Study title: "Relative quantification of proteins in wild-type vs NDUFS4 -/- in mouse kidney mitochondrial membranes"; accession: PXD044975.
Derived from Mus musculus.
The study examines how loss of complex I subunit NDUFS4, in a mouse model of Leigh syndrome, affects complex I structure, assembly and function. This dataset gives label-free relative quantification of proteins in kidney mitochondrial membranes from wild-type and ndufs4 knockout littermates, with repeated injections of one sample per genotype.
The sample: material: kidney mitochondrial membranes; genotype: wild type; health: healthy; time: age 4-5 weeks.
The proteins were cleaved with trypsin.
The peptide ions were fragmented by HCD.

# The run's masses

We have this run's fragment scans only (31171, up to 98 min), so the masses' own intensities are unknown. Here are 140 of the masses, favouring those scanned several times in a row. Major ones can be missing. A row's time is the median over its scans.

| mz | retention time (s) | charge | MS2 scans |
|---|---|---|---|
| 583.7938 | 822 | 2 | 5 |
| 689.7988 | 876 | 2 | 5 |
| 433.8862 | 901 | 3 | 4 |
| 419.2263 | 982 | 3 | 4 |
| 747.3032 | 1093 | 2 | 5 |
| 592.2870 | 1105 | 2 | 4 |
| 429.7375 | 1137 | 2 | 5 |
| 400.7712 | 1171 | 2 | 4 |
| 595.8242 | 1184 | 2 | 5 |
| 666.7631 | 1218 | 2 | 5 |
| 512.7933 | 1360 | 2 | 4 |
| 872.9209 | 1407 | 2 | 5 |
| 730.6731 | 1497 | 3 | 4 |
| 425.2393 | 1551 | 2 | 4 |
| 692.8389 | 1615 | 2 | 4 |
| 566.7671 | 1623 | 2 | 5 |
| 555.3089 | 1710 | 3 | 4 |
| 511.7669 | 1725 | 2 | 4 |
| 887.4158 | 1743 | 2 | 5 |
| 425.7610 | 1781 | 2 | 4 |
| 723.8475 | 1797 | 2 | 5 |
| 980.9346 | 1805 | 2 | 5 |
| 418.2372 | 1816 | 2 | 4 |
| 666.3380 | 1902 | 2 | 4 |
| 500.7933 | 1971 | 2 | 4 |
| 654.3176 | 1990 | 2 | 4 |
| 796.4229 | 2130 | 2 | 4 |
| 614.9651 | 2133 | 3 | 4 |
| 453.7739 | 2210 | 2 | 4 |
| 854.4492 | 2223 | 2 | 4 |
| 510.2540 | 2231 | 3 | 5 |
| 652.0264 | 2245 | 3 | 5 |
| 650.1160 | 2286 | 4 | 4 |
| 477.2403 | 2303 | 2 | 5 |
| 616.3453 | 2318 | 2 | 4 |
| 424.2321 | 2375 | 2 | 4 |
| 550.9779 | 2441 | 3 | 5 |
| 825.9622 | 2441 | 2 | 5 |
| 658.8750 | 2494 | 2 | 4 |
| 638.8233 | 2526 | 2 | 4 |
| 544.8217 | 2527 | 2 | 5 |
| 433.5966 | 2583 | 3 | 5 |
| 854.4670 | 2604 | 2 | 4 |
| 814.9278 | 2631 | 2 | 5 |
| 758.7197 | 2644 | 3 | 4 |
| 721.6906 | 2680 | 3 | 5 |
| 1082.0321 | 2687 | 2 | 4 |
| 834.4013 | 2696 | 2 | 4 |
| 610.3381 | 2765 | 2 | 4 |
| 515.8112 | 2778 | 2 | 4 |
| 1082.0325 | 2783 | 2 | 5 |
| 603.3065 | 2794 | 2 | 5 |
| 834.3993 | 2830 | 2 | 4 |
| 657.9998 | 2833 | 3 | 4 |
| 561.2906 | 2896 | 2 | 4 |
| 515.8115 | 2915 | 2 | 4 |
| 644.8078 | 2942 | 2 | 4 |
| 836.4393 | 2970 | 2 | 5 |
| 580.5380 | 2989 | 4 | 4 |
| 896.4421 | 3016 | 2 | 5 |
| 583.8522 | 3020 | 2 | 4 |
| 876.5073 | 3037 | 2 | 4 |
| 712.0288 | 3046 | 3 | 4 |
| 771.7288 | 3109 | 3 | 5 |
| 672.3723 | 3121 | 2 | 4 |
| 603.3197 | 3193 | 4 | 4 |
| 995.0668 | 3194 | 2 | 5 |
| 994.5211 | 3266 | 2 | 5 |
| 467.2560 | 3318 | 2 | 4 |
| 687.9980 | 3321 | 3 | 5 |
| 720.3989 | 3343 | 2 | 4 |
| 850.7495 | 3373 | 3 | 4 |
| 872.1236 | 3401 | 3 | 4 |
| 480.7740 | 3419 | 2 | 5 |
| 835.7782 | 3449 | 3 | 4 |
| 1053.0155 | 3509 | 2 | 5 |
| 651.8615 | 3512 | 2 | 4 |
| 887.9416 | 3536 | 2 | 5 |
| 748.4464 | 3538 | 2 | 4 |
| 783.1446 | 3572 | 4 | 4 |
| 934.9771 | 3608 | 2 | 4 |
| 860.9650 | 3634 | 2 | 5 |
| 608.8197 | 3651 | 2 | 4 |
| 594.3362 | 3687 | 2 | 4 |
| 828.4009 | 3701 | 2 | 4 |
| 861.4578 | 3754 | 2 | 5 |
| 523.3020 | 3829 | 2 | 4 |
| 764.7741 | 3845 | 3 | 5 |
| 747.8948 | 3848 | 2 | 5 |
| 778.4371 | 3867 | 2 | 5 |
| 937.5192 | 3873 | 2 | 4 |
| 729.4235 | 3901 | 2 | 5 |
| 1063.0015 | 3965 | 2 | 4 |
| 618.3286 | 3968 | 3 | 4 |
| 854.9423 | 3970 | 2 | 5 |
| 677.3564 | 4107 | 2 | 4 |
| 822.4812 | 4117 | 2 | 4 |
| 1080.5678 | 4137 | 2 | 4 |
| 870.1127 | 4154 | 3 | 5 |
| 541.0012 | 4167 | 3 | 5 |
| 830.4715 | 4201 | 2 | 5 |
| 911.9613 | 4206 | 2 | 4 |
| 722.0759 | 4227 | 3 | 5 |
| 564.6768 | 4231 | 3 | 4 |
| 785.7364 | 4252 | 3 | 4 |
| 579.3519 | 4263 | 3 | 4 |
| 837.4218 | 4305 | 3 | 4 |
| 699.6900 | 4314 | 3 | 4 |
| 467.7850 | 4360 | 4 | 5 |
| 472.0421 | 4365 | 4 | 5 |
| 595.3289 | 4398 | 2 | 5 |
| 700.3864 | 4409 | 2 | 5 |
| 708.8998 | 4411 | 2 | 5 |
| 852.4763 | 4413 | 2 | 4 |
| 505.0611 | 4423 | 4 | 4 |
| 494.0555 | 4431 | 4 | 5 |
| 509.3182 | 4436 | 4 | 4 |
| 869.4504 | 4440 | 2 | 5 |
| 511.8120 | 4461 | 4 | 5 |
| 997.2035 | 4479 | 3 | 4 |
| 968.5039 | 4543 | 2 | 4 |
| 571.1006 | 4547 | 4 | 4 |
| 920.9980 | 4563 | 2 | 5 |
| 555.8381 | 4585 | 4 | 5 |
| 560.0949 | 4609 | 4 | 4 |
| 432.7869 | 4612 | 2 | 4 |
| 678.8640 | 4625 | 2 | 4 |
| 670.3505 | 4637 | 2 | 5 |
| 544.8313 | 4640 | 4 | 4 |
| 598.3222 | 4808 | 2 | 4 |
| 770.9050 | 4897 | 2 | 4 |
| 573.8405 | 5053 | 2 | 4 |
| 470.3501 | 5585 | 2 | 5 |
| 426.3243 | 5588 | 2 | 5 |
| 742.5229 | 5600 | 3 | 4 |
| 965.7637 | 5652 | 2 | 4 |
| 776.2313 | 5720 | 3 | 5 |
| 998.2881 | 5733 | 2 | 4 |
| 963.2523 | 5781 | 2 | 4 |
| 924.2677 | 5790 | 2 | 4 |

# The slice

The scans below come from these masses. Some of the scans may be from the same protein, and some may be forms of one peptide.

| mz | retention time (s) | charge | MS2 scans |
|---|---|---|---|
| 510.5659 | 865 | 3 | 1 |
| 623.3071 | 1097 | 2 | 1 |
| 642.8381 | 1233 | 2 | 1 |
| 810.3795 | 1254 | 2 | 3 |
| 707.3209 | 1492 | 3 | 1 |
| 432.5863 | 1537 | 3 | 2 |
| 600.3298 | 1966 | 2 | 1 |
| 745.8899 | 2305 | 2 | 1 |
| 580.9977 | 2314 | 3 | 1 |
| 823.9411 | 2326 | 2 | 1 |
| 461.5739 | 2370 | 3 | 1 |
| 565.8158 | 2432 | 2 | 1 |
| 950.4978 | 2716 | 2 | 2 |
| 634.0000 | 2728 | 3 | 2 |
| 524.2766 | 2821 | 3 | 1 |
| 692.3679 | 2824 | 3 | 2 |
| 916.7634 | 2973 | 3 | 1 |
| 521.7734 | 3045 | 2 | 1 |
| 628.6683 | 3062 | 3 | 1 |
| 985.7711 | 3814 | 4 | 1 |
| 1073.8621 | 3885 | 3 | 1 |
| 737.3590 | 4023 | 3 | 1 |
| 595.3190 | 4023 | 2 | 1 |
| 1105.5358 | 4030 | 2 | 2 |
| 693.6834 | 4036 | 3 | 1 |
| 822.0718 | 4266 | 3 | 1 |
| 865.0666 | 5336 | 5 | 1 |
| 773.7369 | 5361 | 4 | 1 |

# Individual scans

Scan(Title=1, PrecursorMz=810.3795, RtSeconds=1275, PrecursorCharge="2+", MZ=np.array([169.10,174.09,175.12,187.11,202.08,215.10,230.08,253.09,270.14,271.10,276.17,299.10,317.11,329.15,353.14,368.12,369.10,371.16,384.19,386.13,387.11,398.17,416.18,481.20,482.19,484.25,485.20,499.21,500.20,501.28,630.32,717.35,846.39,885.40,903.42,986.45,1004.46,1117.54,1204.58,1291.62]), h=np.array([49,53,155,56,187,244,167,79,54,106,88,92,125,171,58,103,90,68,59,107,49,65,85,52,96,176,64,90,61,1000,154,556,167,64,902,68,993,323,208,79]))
Rank 1: VDNSSLTGESEPQTR
P(correct): 0.99
Also possible: -
Explained peaks:
int(NS-CO)	174.09
y1+	175.12
a2+	187.11
int(NS)	202.08
b2+	215.10
int(DN)	230.08
y2+	276.17
int(DNS-H2O)	299.10
int(DNS)	317.11
b3+	329.15
b4-H2O+	398.17
b4+	416.18
y4-NH3+	484.25
b5-H2O+	485.20
y4+	501.28
y5+	630.32
y7+	846.39
b9-H2O+	885.40
b9+	903.42
y9-H2O+	986.45
y9+	1004.46
y10+	1117.54
y11+	1204.58
y12+	1291.62

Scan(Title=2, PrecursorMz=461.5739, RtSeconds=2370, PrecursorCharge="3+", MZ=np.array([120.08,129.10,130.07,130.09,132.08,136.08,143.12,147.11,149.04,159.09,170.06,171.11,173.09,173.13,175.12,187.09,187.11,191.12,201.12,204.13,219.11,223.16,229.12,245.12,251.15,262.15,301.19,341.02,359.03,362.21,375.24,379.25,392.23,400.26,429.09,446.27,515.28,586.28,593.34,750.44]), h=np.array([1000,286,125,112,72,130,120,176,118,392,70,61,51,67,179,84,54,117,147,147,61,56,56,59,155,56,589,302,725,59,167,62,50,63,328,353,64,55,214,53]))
Rank 1: DKTSATWFALSR
P(correct): 0.99
Also possible: -
Explained peaks:
imm(F)	120.08
imm(W)	159.09
b3++	173.09
y1+	175.12
y2-NH3+	245.12
y2+	262.15
y3+	375.24
y4+	446.27
b6-H2O+	586.28
y5+	593.34

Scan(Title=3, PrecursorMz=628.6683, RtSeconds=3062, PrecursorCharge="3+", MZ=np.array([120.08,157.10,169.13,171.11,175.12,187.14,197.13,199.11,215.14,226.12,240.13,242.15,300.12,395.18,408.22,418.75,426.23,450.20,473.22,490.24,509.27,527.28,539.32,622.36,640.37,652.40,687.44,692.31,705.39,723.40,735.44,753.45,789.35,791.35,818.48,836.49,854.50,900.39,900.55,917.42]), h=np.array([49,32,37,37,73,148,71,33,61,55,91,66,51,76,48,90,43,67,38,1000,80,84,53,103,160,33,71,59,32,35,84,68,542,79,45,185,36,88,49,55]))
Rank 1: TPAGSLLLTIQPSDPMSR
P(correct): 0.99
Also possible: -
Explained peaks:
a2+	171.11
y1+	175.12
int(LT-CO)	187.14
int(LT-H2O)	197.13
b2+	199.11
int(LT)	215.14
int(QP)	226.12
a3+	242.15
int(PSD)	300.12
y7++	395.18
int(IQPS)	426.23
y8-H2O++	450.20
y4-NH3+	473.22
y4+	490.24
b6-H2O+	509.27
b6+	527.28
int(PAGSLL)	539.32
b7-H2O+	622.36
b7+	640.37
y6+	692.31
b8-H2O+	735.44
b8+	753.45
y7+	789.35
b9-H2O+	836.49
b9+	854.50
y8-NH3+	900.39
y8+	917.42

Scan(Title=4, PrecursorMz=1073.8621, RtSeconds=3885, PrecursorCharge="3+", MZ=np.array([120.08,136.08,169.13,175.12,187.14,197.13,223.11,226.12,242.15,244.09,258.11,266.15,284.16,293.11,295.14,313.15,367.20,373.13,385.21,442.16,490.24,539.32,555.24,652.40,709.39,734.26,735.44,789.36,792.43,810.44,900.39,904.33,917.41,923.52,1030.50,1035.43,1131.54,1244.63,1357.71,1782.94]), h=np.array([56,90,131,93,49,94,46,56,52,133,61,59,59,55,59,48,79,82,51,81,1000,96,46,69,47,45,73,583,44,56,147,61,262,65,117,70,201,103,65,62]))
Relative to scan 3, the neutral mass is about 1335.58 Da heavier. Shared peaks include that scan's y1+, y4+, y7+ and y8+.
Rank 1: DQESYETSIPVSTPAGSLLLTIQPSDPMSR
P(correct): 0.90
Also possible: -
Explained peaks:
imm(Y)	136.08
int(PV-CO)	169.13
y1+	175.12
int(PV)	197.13
int(QP)	226.12
int(IQ)	242.15
b2+	244.09
int(QE)	258.11
int(PVS-H2O)	266.15
int(PVS)	284.16
int(YE)	293.11
int(QPS-H2O)	295.14
int(QPS)	313.15
b3+	373.13
int(PVST)	385.21
b4-H2O+	442.16
y4+	490.24
int(PAGSLL)	539.32
b6-H2O+	734.26
y7+	789.36
y8-NH3+	900.39
y8+	917.41
y9+	1030.50
b9-H2O+	1035.43
y10+	1131.54
y11+	1244.63
y12+	1357.71
y17+	1782.94

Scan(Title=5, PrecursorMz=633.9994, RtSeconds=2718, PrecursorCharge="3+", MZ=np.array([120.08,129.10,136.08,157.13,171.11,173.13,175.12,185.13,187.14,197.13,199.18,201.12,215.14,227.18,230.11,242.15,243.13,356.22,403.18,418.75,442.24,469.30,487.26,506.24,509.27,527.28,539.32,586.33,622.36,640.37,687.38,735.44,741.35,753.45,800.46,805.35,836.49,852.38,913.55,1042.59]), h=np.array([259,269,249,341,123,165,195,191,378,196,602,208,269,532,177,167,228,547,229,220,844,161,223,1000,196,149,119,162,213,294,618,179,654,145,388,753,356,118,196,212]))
Against scan 3, the neutral mass is about 15.99 Da heavier. The peaks in common include that scan's b6+, b7+, b8+ and y1+. Moved by the same mass, divided by the ion's charge: scan 3's y4+ to 506.24, y7+ to 805.35, y7++ to 403.18.
Rank 1: TPAGSLLLTIQPSDPM[Oxidation]SR
P(correct): 0.90
Also possible: -
Explained peaks:
a2+	171.11
y1+	175.12
a3+	242.15
y7++	403.18
y4-CH4SO+	442.24
y4+	506.24
b6-H2O+	509.27
b6+	527.28
int(PAGSLL)	539.32
b7-H2O+	622.36
b7+	640.37
b8-H2O+	735.44
y7-CH4SO+	741.35
b8+	753.45
y7+	805.35
b9-H2O+	836.49

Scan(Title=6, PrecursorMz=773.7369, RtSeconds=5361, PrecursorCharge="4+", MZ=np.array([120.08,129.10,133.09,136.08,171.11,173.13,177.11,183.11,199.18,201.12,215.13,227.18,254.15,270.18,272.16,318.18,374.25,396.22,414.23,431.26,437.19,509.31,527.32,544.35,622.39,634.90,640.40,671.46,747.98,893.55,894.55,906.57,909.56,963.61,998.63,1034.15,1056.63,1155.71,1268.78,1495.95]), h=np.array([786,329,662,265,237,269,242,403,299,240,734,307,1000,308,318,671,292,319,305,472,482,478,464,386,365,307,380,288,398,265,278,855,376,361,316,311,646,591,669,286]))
Rank 1: LSAVGVLLGTLAAIGFILILVFTHLALARK at M+1
P(correct): 0.99
Also possible: -
Explained peaks:
imm(F)	120.08
y1-H2O+	129.10
int(AV)	171.11
a2+	173.13
b2-H2O+	183.11
int(LL-CO)	199.18
b2+	201.12
int(LL)	227.18
b3-H2O+	254.15
int(GVL)	270.18
b3+	272.16
int(IGF)	318.18
y3+	374.25
int(IGFI)	431.26
b6-H2O+	509.31
b6+	527.32
b7-H2O+	622.39
y11++	634.90
b7+	640.40
y6+	671.46
y13++	747.98
b10-H2O+	893.55
b10-H2O+ 13C	894.55
y16++	906.57
y8+	909.56
y18++	998.63
y19++	1034.15
y9+	1056.63
y10+	1155.71
y11+	1268.78

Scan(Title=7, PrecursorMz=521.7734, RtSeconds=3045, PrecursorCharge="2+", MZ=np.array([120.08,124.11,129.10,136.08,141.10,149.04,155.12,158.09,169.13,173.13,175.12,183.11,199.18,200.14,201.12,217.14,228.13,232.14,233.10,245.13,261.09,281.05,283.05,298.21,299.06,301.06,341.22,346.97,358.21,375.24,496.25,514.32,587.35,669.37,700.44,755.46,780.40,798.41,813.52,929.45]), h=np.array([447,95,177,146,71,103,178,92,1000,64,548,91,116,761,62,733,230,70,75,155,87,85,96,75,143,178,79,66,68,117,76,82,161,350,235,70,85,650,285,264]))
Rank 1: IMEFFSLR
P(correct): 0.99
Also possible: -
Explained peaks:
imm(F)	120.08
y1-NH3+	158.09
int(SL-CO)	173.13
y1+	175.12
int(SL-H2O)	183.11
int(SL)	201.12
a2+	217.14
int(ME-CO)	233.10
b2+	245.13
int(ME)	261.09
y3-NH3+	358.21
y3+	375.24
y5+	669.37
y6-H2O+	780.40
y6+	798.41
y7+	929.45

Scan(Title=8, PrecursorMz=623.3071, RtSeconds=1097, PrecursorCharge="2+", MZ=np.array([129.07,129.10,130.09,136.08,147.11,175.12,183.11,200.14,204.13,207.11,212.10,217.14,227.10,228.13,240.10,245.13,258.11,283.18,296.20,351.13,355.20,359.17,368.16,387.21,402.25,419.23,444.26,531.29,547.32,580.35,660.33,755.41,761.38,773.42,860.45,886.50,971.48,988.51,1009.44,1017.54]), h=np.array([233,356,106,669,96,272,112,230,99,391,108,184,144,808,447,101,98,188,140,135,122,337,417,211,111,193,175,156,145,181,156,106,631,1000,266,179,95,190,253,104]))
Rank 1: EQQVTEENLR
P(correct): 0.99
Also possible: -
Explained peaks:
y1+	175.12
b2-H2O+	240.10
b2+	258.11
b3-H2O+	368.16
y3+	402.25
y4+	531.29
y5+	660.33
y6+	761.38
y7+	860.45
y8-NH3+	971.48
y8+	988.51

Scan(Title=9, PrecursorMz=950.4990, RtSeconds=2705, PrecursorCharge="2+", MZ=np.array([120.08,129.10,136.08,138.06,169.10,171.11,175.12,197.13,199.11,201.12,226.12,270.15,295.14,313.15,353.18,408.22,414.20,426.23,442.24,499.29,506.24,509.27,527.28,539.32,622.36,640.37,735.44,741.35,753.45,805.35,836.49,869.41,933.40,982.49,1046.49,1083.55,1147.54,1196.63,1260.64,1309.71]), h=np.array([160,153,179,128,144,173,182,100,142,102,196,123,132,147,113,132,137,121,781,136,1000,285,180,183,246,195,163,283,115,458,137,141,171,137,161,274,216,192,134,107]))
The same neutral mass as scan 5, at another charge and at about the same time. Recurring here: scan 5's b6+, b7+, b8+, y1+, y4+ and y7+.
Rank 1: TPAGSLLLTIQPSDPM[Oxidation]SR
P(correct): 0.99
Also possible: -
Explained peaks:
int(PA)	169.10
a2+	171.11
y1+	175.12
b2+	199.11
int(SL)	201.12
int(QP)	226.12
b3+	270.15
int(QPS-H2O)	295.14
int(QPS)	313.15
b5+	414.20
int(IQPS)	426.23
y4-CH4SO+	442.24
a6+	499.29
y4+	506.24
b6-H2O+	509.27
b6+	527.28
int(PAGSLL)	539.32
b7-H2O+	622.36
b7+	640.37
b8-H2O+	735.44
y7-CH4SO+	741.35
b8+	753.45
y7+	805.35
b9-H2O+	836.49
y8-CH4SO+	869.41
y8+	933.40
y9-CH4SO+	982.49
y9+	1046.49
y10-CH4SO+	1083.55
y10+	1147.54
y11-CH4SO+	1196.63
y11+	1260.64
y12-CH4SO+	1309.71

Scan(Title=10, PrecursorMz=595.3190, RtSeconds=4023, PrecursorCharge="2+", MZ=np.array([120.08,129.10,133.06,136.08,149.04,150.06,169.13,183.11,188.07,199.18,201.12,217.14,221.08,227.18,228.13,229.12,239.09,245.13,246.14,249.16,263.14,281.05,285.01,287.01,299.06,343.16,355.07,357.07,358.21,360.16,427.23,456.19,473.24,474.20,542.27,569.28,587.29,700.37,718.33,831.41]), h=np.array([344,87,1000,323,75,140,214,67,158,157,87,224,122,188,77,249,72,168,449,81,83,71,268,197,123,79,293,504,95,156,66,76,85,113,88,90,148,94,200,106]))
Rank 1: LMGGLDMLILN
P(correct): 0.98
Also possible: -
Explained peaks:
y1+	133.06
a2+	217.14
y2-H2O+	228.13
y2-NH3+	229.12
b2+	245.13
y2+	246.14
int(GGLD)	343.16
int(MLI)	358.21
int(LDM)	360.16
int(LDML)	473.24
b6-H2O+	569.28
b6+	587.29
y6-H2O+	700.37
b7+	718.33
b8+	831.41

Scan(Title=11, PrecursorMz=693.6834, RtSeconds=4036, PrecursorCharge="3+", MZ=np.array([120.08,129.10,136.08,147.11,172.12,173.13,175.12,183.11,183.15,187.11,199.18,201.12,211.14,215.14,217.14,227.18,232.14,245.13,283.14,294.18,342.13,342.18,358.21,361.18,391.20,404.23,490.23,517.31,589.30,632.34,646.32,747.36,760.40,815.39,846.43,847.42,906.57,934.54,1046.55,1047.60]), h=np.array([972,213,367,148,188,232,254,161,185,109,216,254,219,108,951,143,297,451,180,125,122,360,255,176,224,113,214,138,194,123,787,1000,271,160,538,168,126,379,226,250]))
Rank 1: MILLDDNFASIVTGVEEGR
P(correct): 0.99
Also possible: -
Explained peaks:
imm(F)	120.08
int(SI-CO)	173.13
y1+	175.12
int(SI-H2O)	183.11
int(IL-CO)	199.18
int(SI)	201.12
a2+	217.14
int(IL)	227.18
y2+	232.14
b2+	245.13
b3+	358.21
y3+	361.18
y4+	490.23
y5+	589.30
y6+	646.32
y7+	747.36
b7+	815.39
y8+	846.43
y10+	1046.55

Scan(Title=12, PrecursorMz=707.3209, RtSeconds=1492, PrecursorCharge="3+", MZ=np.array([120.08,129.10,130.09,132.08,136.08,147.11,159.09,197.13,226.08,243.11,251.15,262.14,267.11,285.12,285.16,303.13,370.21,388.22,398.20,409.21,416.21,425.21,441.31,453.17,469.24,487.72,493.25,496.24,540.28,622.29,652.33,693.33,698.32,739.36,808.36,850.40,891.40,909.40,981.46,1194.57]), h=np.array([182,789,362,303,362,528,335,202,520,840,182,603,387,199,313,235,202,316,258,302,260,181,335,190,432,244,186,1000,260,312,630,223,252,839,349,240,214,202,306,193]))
Rank 1: NQIHEADTTENQSGVSFDK
P(correct): 0.99
Also possible: -
Explained peaks:
imm(F)	120.08
y1-H2O+	129.10
y1-NH3+	130.09
y1+	147.11
b2-NH3+	226.08
b2+	243.11
int(IH)	251.15
y2+	262.14
int(HE)	267.11
y3+	409.21
y8-H2O++	425.21
int(HEAD)	453.17
b4+	493.25
y4+	496.24
b5+	622.29
y6+	652.33
b6+	693.33
y7+	739.36
b7+	808.36
b8-H2O+	891.40
b8+	909.40
y9+	981.46

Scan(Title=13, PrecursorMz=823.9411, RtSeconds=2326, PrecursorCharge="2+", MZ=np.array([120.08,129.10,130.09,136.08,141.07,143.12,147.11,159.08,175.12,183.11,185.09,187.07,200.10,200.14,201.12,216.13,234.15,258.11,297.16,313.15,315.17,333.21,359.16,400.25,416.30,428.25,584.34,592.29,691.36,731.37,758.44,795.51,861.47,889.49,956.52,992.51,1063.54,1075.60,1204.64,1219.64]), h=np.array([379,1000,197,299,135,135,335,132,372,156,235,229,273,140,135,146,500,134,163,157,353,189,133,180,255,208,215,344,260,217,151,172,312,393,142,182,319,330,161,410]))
Rank 1: KADIGVAMGIVGSDVSK
P(correct): 0.99
Also possible: -
Explained peaks:
y1-H2O+	129.10
y1-NH3+	130.09
y1+	147.11
int(AD-CO)	159.08
b2-NH3+	183.11
int(AD)	187.07
b2+	200.14
y2-H2O+	216.13
y2+	234.15
b3-H2O+	297.16
b3+	315.17
y3+	333.21
int(VGSD)	359.16
a4+	400.25
b4+	428.25
b6+	584.34
y6+	592.29
y7+	691.36
y9+	861.47
b10+	956.52
y10+	992.51
y11+	1063.54
y13+	1219.64

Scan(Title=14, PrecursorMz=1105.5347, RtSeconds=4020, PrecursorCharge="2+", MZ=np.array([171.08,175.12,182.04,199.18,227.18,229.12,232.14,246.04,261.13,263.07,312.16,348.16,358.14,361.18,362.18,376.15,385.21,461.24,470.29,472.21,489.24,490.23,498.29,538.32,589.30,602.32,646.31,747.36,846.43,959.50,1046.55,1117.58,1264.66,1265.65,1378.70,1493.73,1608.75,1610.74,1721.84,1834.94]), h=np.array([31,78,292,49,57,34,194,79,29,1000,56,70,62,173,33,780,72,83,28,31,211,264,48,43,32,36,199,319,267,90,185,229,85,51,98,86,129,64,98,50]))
Relative to scan 11, the neutral mass is about 131.03 Da heavier. Shared peaks include that scan's y2+, y3+, y4+, y5+, y6+, y7+, y8+ and y10+. Moved by the same mass: that scan's b2+ to 376.15 (b3+ here), b3+ to 489.24 (b4+ here).
Rank 1: DM[Oxidation]ILLDDNFASIVTGVEEGR
P(correct): 0.99
Also possible: -
Explained peaks:
y1+	175.12
int(IL-CO)	199.18
int(IL)	227.18
int(LD)	229.12
y2+	232.14
int(M[Oxidation]I)	261.13
b2+	263.07
b3-CH4SO+	312.16
a3+	348.16
b3-H2O+	358.14
y3+	361.18
b3+	376.15
a4+	461.24
y4-H2O+	472.21
b4+	489.24
y4+	490.23
b5-CH4SO+	538.32
y5+	589.30
b5+	602.32
y6+	646.31
y7+	747.36
y8+	846.43
y10+	1046.55
y11+	1117.58
y12+	1264.66
y13+	1378.70
y14+	1493.73
y15+	1608.75
y16+	1721.84

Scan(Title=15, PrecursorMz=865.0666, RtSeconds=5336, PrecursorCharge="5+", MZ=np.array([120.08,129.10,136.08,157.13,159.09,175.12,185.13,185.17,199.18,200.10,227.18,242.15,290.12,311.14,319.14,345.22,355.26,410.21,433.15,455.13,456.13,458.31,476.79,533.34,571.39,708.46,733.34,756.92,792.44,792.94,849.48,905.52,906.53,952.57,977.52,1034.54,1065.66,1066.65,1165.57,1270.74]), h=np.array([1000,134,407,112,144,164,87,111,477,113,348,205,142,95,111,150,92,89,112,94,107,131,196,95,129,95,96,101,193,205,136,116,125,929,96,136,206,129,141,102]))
Rank 1: LISMAYGQIGMIQALGGFFTYFVILAENGFLPFHLLGIR at M+3
P(correct): 0.90
Also possible: -
Explained peaks:
imm(F)	120.08
imm(Y)	136.08
int(AL-CO)	157.13
y1+	175.12
int(AL)	185.13
a2+	199.18
int(QA)	200.10
b2+	227.18
int(QI)	242.15
int(SMA)	290.12
int(YF)	311.14
int(NGF)	319.14
y3+	345.22
int(YFV)	410.21
y4+	458.31
y8++	476.79
y9++	533.34
y5+	571.39
y6+	708.46
y13++	756.92
y14++	792.44
y14++ 13C	792.94
y16++	905.52
y8+	952.57
b9+	977.52
b10+	1034.54
y9+	1065.66
b11+	1165.57

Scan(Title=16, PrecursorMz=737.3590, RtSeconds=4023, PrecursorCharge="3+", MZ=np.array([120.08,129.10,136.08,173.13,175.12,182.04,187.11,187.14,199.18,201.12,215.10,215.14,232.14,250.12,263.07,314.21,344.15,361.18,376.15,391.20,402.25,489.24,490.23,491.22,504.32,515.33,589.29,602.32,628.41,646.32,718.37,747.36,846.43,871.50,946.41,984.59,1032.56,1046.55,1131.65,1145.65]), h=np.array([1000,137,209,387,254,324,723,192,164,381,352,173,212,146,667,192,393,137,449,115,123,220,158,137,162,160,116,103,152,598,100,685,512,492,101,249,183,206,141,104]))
The same neutral mass as scan 14, in a different charge state and at about the same time. Recurring here: scan 14's y2+, y3+, y4+, y5+, y6+, y7+, y8+ and y10+.
Rank 1: DM[Oxidation]ILLDDNFASIVTGVEEGR
P(correct): 0.99
Also possible: -
Explained peaks:
imm(F)	120.08
int(SI-CO)	173.13
y1+	175.12
int(SI)	201.12
y2+	232.14
b2+	263.07
int(IVT)	314.21
int(LDD)	344.15
y3+	361.18
b3+	376.15
b4+	489.24
y4+	490.23
y5+	589.29
b5+	602.32
y6+	646.32
y7+	747.36
y8+	846.43
b8+	946.41
y10+	1046.55

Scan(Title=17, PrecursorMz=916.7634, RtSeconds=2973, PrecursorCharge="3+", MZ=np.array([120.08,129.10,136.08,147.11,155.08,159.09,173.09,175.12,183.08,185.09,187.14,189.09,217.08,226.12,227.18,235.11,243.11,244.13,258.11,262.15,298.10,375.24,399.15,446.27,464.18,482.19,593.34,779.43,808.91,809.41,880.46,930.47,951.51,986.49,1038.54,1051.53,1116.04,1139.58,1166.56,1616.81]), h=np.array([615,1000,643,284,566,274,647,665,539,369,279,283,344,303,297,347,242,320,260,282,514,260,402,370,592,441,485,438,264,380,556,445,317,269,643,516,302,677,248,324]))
Relative to scan 2, this peptide measures about 1365.57 Da heavier. The peaks in common include scan 2's y1+, y2+, y3+, y4+ and y5+.
Rank 1: EADTTENQSGVSFDKTSATWFALSR
P(correct): 0.99
Also possible: -
Explained peaks:
imm(F)	120.08
imm(W)	159.09
a2+	173.09
y1+	175.12
b2-H2O+	183.08
int(TS)	189.09
int(DT)	217.08
int(SF)	235.11
int(NQ)	243.11
int(DK)	244.13
y2+	262.15
b3-H2O+	298.10
y3+	375.24
b4-H2O+	399.15
y4+	446.27
y5+	593.34
y6+	779.43
y14++	808.91
y14++ 13C	809.41
y7+	880.46
y17++	930.47
y8+	951.51
y9+	1038.54
y19++	1051.53
y20++	1116.04
y10+	1139.58
y21++	1166.56
y14+	1616.81

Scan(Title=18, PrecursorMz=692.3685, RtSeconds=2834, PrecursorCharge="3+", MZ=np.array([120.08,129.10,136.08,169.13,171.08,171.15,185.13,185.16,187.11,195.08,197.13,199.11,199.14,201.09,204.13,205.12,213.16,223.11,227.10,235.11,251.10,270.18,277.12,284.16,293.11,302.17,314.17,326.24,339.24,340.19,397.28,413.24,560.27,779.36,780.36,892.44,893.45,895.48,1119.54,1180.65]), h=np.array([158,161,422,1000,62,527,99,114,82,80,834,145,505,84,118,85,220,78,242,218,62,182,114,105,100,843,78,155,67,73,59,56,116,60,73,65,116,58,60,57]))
Rank 1: VVAPLKLDQESYETSIPVS
P(correct): 0.90
Also possible: -
Explained peaks:
imm(Y)	136.08
a2+	171.15
y2-H2O+	187.11
b2+	199.14
y2+	205.12
b3+	270.18
y3-H2O+	284.16
y3+	302.17
int(PLK)	339.24
b11+	1180.65

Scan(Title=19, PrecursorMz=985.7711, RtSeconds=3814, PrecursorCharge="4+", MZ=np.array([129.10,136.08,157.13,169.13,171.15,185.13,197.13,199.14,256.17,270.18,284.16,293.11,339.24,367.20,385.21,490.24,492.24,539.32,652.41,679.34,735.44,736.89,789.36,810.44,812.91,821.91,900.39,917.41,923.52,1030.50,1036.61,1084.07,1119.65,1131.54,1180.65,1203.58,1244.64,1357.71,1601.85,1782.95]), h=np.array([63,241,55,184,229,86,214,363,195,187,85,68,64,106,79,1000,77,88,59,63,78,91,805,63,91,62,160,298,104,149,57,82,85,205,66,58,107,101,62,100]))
Relative to scan 4, this peptide measures about 720.49 Da heavier. Recurring here: scan 4's y4+, y7+, y8+, y9+, y10+, y11+, y12+ and y17+.
Rank 1: VVAPLKLDQESYETSIPVSTPAGSLLLTIQPSDPMSR
P(correct): 0.90
Also possible: -
Explained peaks:
imm(Y)	136.08
int(PV-CO)	169.13
a2+	171.15
int(PV)	197.13
b2+	199.14
b3+	270.18
int(PVS)	284.16
int(YE)	293.11
int(PLK)	339.24
int(PVST)	385.21
y4+	490.24
int(PAGSLL)	539.32
b13++	736.89
y7+	789.36
b15-H2O++	821.91
y8-NH3+	900.39
y8+	917.41
y9+	1030.50
y21++	1084.07
y10+	1131.54
b11+	1180.65
y11+	1244.64
y12+	1357.71
y17+	1782.95

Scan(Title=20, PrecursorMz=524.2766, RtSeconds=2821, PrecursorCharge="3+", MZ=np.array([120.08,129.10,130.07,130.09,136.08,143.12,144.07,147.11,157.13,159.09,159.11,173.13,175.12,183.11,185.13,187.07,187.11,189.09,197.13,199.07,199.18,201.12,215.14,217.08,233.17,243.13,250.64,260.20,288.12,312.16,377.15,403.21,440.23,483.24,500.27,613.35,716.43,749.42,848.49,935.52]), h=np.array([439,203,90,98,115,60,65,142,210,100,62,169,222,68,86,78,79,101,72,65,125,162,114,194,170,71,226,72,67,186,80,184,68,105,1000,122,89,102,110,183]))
Rank 1: DTILETGEVIPPMR
P(correct): 0.90
Also possible: -
Explained peaks:
y1+	175.12
int(GE)	187.07
a2+	189.09
int(TI-H2O)	197.13
b2-H2O+	199.07
int(TI)	215.14
b2+	217.08
int(LE)	243.13
y4++	250.64
int(ETG)	288.12
b3-H2O+	312.16
y3+	403.21
y4-NH3+	483.24
y4+	500.27
y5+	613.35

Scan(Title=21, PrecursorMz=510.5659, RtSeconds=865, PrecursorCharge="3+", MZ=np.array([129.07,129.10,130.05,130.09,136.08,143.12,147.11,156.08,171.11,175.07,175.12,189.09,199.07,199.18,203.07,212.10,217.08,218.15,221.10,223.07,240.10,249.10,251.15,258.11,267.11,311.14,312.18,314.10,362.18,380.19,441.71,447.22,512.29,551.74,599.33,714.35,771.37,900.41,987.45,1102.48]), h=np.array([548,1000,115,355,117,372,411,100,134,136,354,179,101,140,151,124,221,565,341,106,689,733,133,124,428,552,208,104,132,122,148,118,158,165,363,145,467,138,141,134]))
Rank 1: EQAVDSEGDSSLHR
P(correct): 0.99
Also possible: -
Explained peaks:
y1+	175.12
b2-H2O+	240.10
b2+	258.11
b3-H2O+	311.14
y2+	312.18
y8-H2O++	441.71
y4+	512.29
y10++	551.74
y5+	599.33
y6+	714.35
y7+	771.37
y8+	900.41
y9+	987.45
y10+	1102.48

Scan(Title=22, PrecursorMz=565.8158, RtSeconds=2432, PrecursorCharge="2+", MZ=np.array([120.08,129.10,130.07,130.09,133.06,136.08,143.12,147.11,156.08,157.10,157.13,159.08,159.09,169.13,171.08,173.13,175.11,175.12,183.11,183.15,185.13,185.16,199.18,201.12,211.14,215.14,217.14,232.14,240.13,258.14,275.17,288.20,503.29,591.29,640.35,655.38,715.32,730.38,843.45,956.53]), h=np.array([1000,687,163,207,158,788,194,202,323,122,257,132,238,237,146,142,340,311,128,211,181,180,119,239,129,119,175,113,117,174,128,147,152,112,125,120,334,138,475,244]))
Rank 1: KADIGVAMGIVG
P(correct): 0.75
Also possible: -
Explained peaks:
y2-H2O+	157.10
y2+	175.11
b2-NH3+	183.11
b7+	655.38
b9+	843.45
b10+	956.53

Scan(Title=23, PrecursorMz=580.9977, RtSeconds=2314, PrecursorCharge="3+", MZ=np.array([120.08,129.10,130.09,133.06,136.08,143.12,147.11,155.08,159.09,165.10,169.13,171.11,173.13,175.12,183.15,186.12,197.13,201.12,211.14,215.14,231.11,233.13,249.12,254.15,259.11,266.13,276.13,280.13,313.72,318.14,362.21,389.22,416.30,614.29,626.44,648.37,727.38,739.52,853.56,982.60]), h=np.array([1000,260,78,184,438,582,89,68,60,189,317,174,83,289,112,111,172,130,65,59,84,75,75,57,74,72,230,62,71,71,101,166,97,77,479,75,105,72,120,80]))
Rank 1: AVFQANQENLPILKR
P(correct): 0.99
Also possible: -
Explained peaks:
imm(F)	120.08
a2+	143.12
b2+	171.11
y1+	175.12
int(LP-CO)	183.15
int(LP)	211.14
int(FQ)	276.13
y5++	313.72
y3+	416.30
b6-NH3+	614.29
y5+	626.44
y11++	648.37
y6+	739.52
y7+	853.56
y8+	982.60

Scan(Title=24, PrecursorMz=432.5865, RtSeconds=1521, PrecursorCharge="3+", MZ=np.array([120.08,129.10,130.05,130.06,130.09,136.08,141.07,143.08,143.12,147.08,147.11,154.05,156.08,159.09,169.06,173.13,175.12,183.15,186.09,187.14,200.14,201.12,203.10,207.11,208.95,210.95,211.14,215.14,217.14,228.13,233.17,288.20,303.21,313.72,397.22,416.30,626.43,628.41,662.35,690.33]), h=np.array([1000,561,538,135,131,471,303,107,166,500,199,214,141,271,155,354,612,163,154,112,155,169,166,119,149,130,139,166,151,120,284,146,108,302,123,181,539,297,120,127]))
Compared with scan 23, this peptide measures about 445.23 Da lighter. The peaks in common include that scan's y1+, y3+, y5+ and y5++.
Rank 1: ANQENLPILKR
P(correct): 0.99
Also possible: -
Explained peaks:
b2-NH3+	169.06
y1+	175.12
b2+	186.09
y3-NH3++	200.14
y2+	303.21
y5++	313.72
y3+	416.30
y5+	626.43

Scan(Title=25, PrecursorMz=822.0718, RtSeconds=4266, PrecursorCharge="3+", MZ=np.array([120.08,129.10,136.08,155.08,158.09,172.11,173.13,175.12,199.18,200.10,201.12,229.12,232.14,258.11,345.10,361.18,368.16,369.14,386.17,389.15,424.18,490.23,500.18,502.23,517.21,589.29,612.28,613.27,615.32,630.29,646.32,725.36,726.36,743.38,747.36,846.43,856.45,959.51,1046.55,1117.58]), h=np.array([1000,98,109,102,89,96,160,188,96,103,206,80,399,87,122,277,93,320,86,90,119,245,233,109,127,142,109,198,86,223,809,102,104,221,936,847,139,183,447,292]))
Against scan 11, this peptide measures about 385.17 Da heavier. The peaks in common include scan 11's y2+, y3+, y4+, y5+, y6+, y7+, y8+ and y10+. Shifted by that mass: scan 11's b2+ to 630.29 (b6+ here), b3+ to 743.38 (b7+ here).
Rank 1: QAADMILLDDNFASIVTGVEEGR
P(correct): 0.99
Also possible: -
Explained peaks:
imm(F)	120.08
y1-NH3+	158.09
a2+	172.11
int(SI-CO)	173.13
y1+	175.12
b2+	200.10
int(SI)	201.12
int(LD)	229.12
y2+	232.14
int(AAD)	258.11
int(DDN)	345.10
y3+	361.18
b4-H2O+	368.16
b4-NH3+	369.14
b4+	386.17
int(AADM)	389.15
y4+	490.23
b5-NH3+	500.18
b5+	517.21
y5+	589.29
b6-H2O+	612.28
b6-NH3+	613.27
b6+	630.29
y6+	646.32
b7-H2O+	725.36
b7-NH3+	726.36
b7+	743.38
y7+	747.36
y8+	846.43
b8+	856.45
y9+	959.51
y10+	1046.55
y11+	1117.58

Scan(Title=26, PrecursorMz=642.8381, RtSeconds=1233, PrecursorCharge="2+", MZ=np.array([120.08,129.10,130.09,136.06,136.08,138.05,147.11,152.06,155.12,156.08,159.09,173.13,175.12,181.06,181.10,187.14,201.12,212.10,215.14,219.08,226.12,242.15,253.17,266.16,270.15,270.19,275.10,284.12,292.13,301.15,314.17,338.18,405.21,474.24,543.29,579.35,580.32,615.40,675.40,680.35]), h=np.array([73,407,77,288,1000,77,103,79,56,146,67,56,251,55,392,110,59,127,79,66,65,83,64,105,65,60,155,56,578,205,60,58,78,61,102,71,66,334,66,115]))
Rank 1: YQLSIHKNPNA
P(correct): 0.99
Also possible: -
Explained peaks:
imm(Y)	136.08
b2-NH3+	275.10
y3-NH3+	284.12
b2+	292.13
y3+	301.15
int(SIH)	338.18
b3+	405.21
b4-H2O+	474.24
y5+	543.29
y6+	680.35

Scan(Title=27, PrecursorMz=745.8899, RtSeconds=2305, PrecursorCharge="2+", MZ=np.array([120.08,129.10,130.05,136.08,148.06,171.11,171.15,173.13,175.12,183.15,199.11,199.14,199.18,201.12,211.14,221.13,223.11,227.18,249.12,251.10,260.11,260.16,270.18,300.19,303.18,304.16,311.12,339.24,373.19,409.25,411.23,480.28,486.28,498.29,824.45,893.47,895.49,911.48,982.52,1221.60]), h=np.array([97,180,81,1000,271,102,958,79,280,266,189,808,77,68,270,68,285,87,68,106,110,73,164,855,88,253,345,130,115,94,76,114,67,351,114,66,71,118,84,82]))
Rank 1: VVAPLKLDQESYE
P(correct): 0.60
Also possible: -
Explained peaks:
y1-H2O+	130.05
imm(Y)	136.08
y1+	148.06
int(VA)	171.11
a2+	171.15
int(PL-CO)	183.15
b2+	199.14
int(PL)	211.14
int(SY-CO)	223.11
int(SY)	251.10
b3+	270.18
y2+	311.12
int(PLK)	339.24
y10+	1221.60

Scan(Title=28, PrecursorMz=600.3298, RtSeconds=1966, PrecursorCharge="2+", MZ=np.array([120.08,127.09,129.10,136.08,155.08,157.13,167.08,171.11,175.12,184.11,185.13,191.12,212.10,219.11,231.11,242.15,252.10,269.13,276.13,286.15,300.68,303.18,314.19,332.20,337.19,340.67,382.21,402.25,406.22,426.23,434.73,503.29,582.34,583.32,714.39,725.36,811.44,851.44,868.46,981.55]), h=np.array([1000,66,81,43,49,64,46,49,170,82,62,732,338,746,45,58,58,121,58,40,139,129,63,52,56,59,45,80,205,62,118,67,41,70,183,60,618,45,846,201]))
Rank 1: FALGPNPTVQR
P(correct): 0.99
Also possible: -
Explained peaks:
imm(F)	120.08
int(GP-CO)	127.09
int(GP)	155.08
int(AL-CO)	157.13
int(LG)	171.11
y1+	175.12
int(PN-CO)	184.11
int(AL)	185.13
a2+	191.12
int(PN)	212.10
b2+	219.11
int(ALG)	242.15
int(GPN)	269.13
y2-NH3+	286.15
y5++	300.68
y2+	303.18
b3-H2O+	314.19
b3+	332.20
int(LGPN)	382.21
y3+	402.25
y7++	406.22
y8-NH3++	426.23
y8++	434.73
y4+	503.29
y5-H2O+	582.34
y5-NH3+	583.32
y6+	714.39
y7+	811.44
y8-NH3+	851.44
y8+	868.46
y9+	981.55

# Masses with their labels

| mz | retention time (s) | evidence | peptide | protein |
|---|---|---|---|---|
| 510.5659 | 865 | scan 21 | EQAVDSEGDSSLHR | Tmem175 |
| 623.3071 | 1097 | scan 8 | EQQVTEENLR | Plvap |
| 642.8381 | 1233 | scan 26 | YQLSIHKNPNA | Atp1a1 |
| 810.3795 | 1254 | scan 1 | VDNSSLTGESEPQTR | Atp1a1 (or a close relative) |
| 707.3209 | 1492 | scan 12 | NQIHEADTTENQSGVSFDK | Atp1a1 |
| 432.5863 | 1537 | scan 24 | ANQENLPILKR | Atp1a1 |
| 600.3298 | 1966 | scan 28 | FALGPNPTVQR | Cdh16 |
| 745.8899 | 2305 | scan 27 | VVAPLKLDQESYE (uncertain) | Cdh16, if the peptide is right |
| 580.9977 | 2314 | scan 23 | AVFQANQENLPILKR | Atp1a1 |
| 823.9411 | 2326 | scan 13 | KADIGVAMGIVGSDVSK | Atp1a1 |
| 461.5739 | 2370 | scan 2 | DKTSATWFALSR | Atp1a1 |
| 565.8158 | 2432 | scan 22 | KADIGVAMGIVG (uncertain) | Atp1a1, if the peptide is right |
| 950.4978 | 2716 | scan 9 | TPAGSLLLTIQPSDPM[Oxidation]SR | Cdh16 |
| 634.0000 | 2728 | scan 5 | TPAGSLLLTIQPSDPM[Oxidation]SR | Cdh16 |
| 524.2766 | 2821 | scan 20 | DTILETGEVIPPMR | Ndufb6 |
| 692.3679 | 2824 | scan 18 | VVAPLKLDQESYETSIPVS | Cdh16 |
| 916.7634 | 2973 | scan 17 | EADTTENQSGVSFDKTSATWFALSR | Atp1a1 |
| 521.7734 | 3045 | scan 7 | IMEFFSLR | Hsd11b1 |
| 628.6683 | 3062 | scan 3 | TPAGSLLLTIQPSDPMSR | Cdh16 |
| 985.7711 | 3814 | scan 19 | VVAPLKLDQESYETSIPVSTPAGSLLLTIQPSDPMSR | Cdh16 |
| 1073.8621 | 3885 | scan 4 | DQESYETSIPVSTPAGSLLLTIQPSDPMSR | Cdh16 |
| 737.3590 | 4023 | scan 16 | DM[Oxidation]ILLDDNFASIVTGVEEGR | Atp1a1 (or a close relative) |
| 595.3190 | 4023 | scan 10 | LMGGLDMLILN | Hsd11b1 |
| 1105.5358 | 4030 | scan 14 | DM[Oxidation]ILLDDNFASIVTGVEEGR | Atp1a1 (or a close relative) |
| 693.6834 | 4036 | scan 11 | MILLDDNFASIVTGVEEGR | Atp1a1 (or a close relative) |
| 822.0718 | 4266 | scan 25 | QAADMILLDDNFASIVTGVEEGR | Atp1a1 (or a close relative) |
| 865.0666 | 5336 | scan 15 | LISMAYGQIGMIQALGGFFTYFVILAENGFLPFHLLGIR at M+3 | Atp1a1 |
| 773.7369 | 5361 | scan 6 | LSAVGVLLGTLAAIGFILILVFTHLALARK at M+1 | Cdh16 |

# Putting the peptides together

- Scans 1, 2, 11, 12, 13, 14, 15, 16, 17, 23, 24, 25 and 26: 12 peptides of Sodium/potassium-transporting ATPase subunit alpha-1 (Atp1a1, Q8VDN2). These scans cover residues 213-227, 395-423, 431-445, 488-498, 727-766 and 849-887 of its 1023 residues. 4 of the peptides could also come from a close relative. Scan 22 may belong here too.
- Scans 3, 4, 5, 6, 9, 18, 19 and 28: 6 peptides of Cadherin-16 (Cdh16, O88338). These scans cover residues 560-596, 706-716 and 786-815 of its 830 residues. Scan 27 may belong here too.
- Scans 7 and 10: 2 peptides of 11-beta-hydroxysteroid dehydrogenase 1 (Hsd11b1, P50172). These scans cover residues 109-119 and 275-282 of its 292 residues.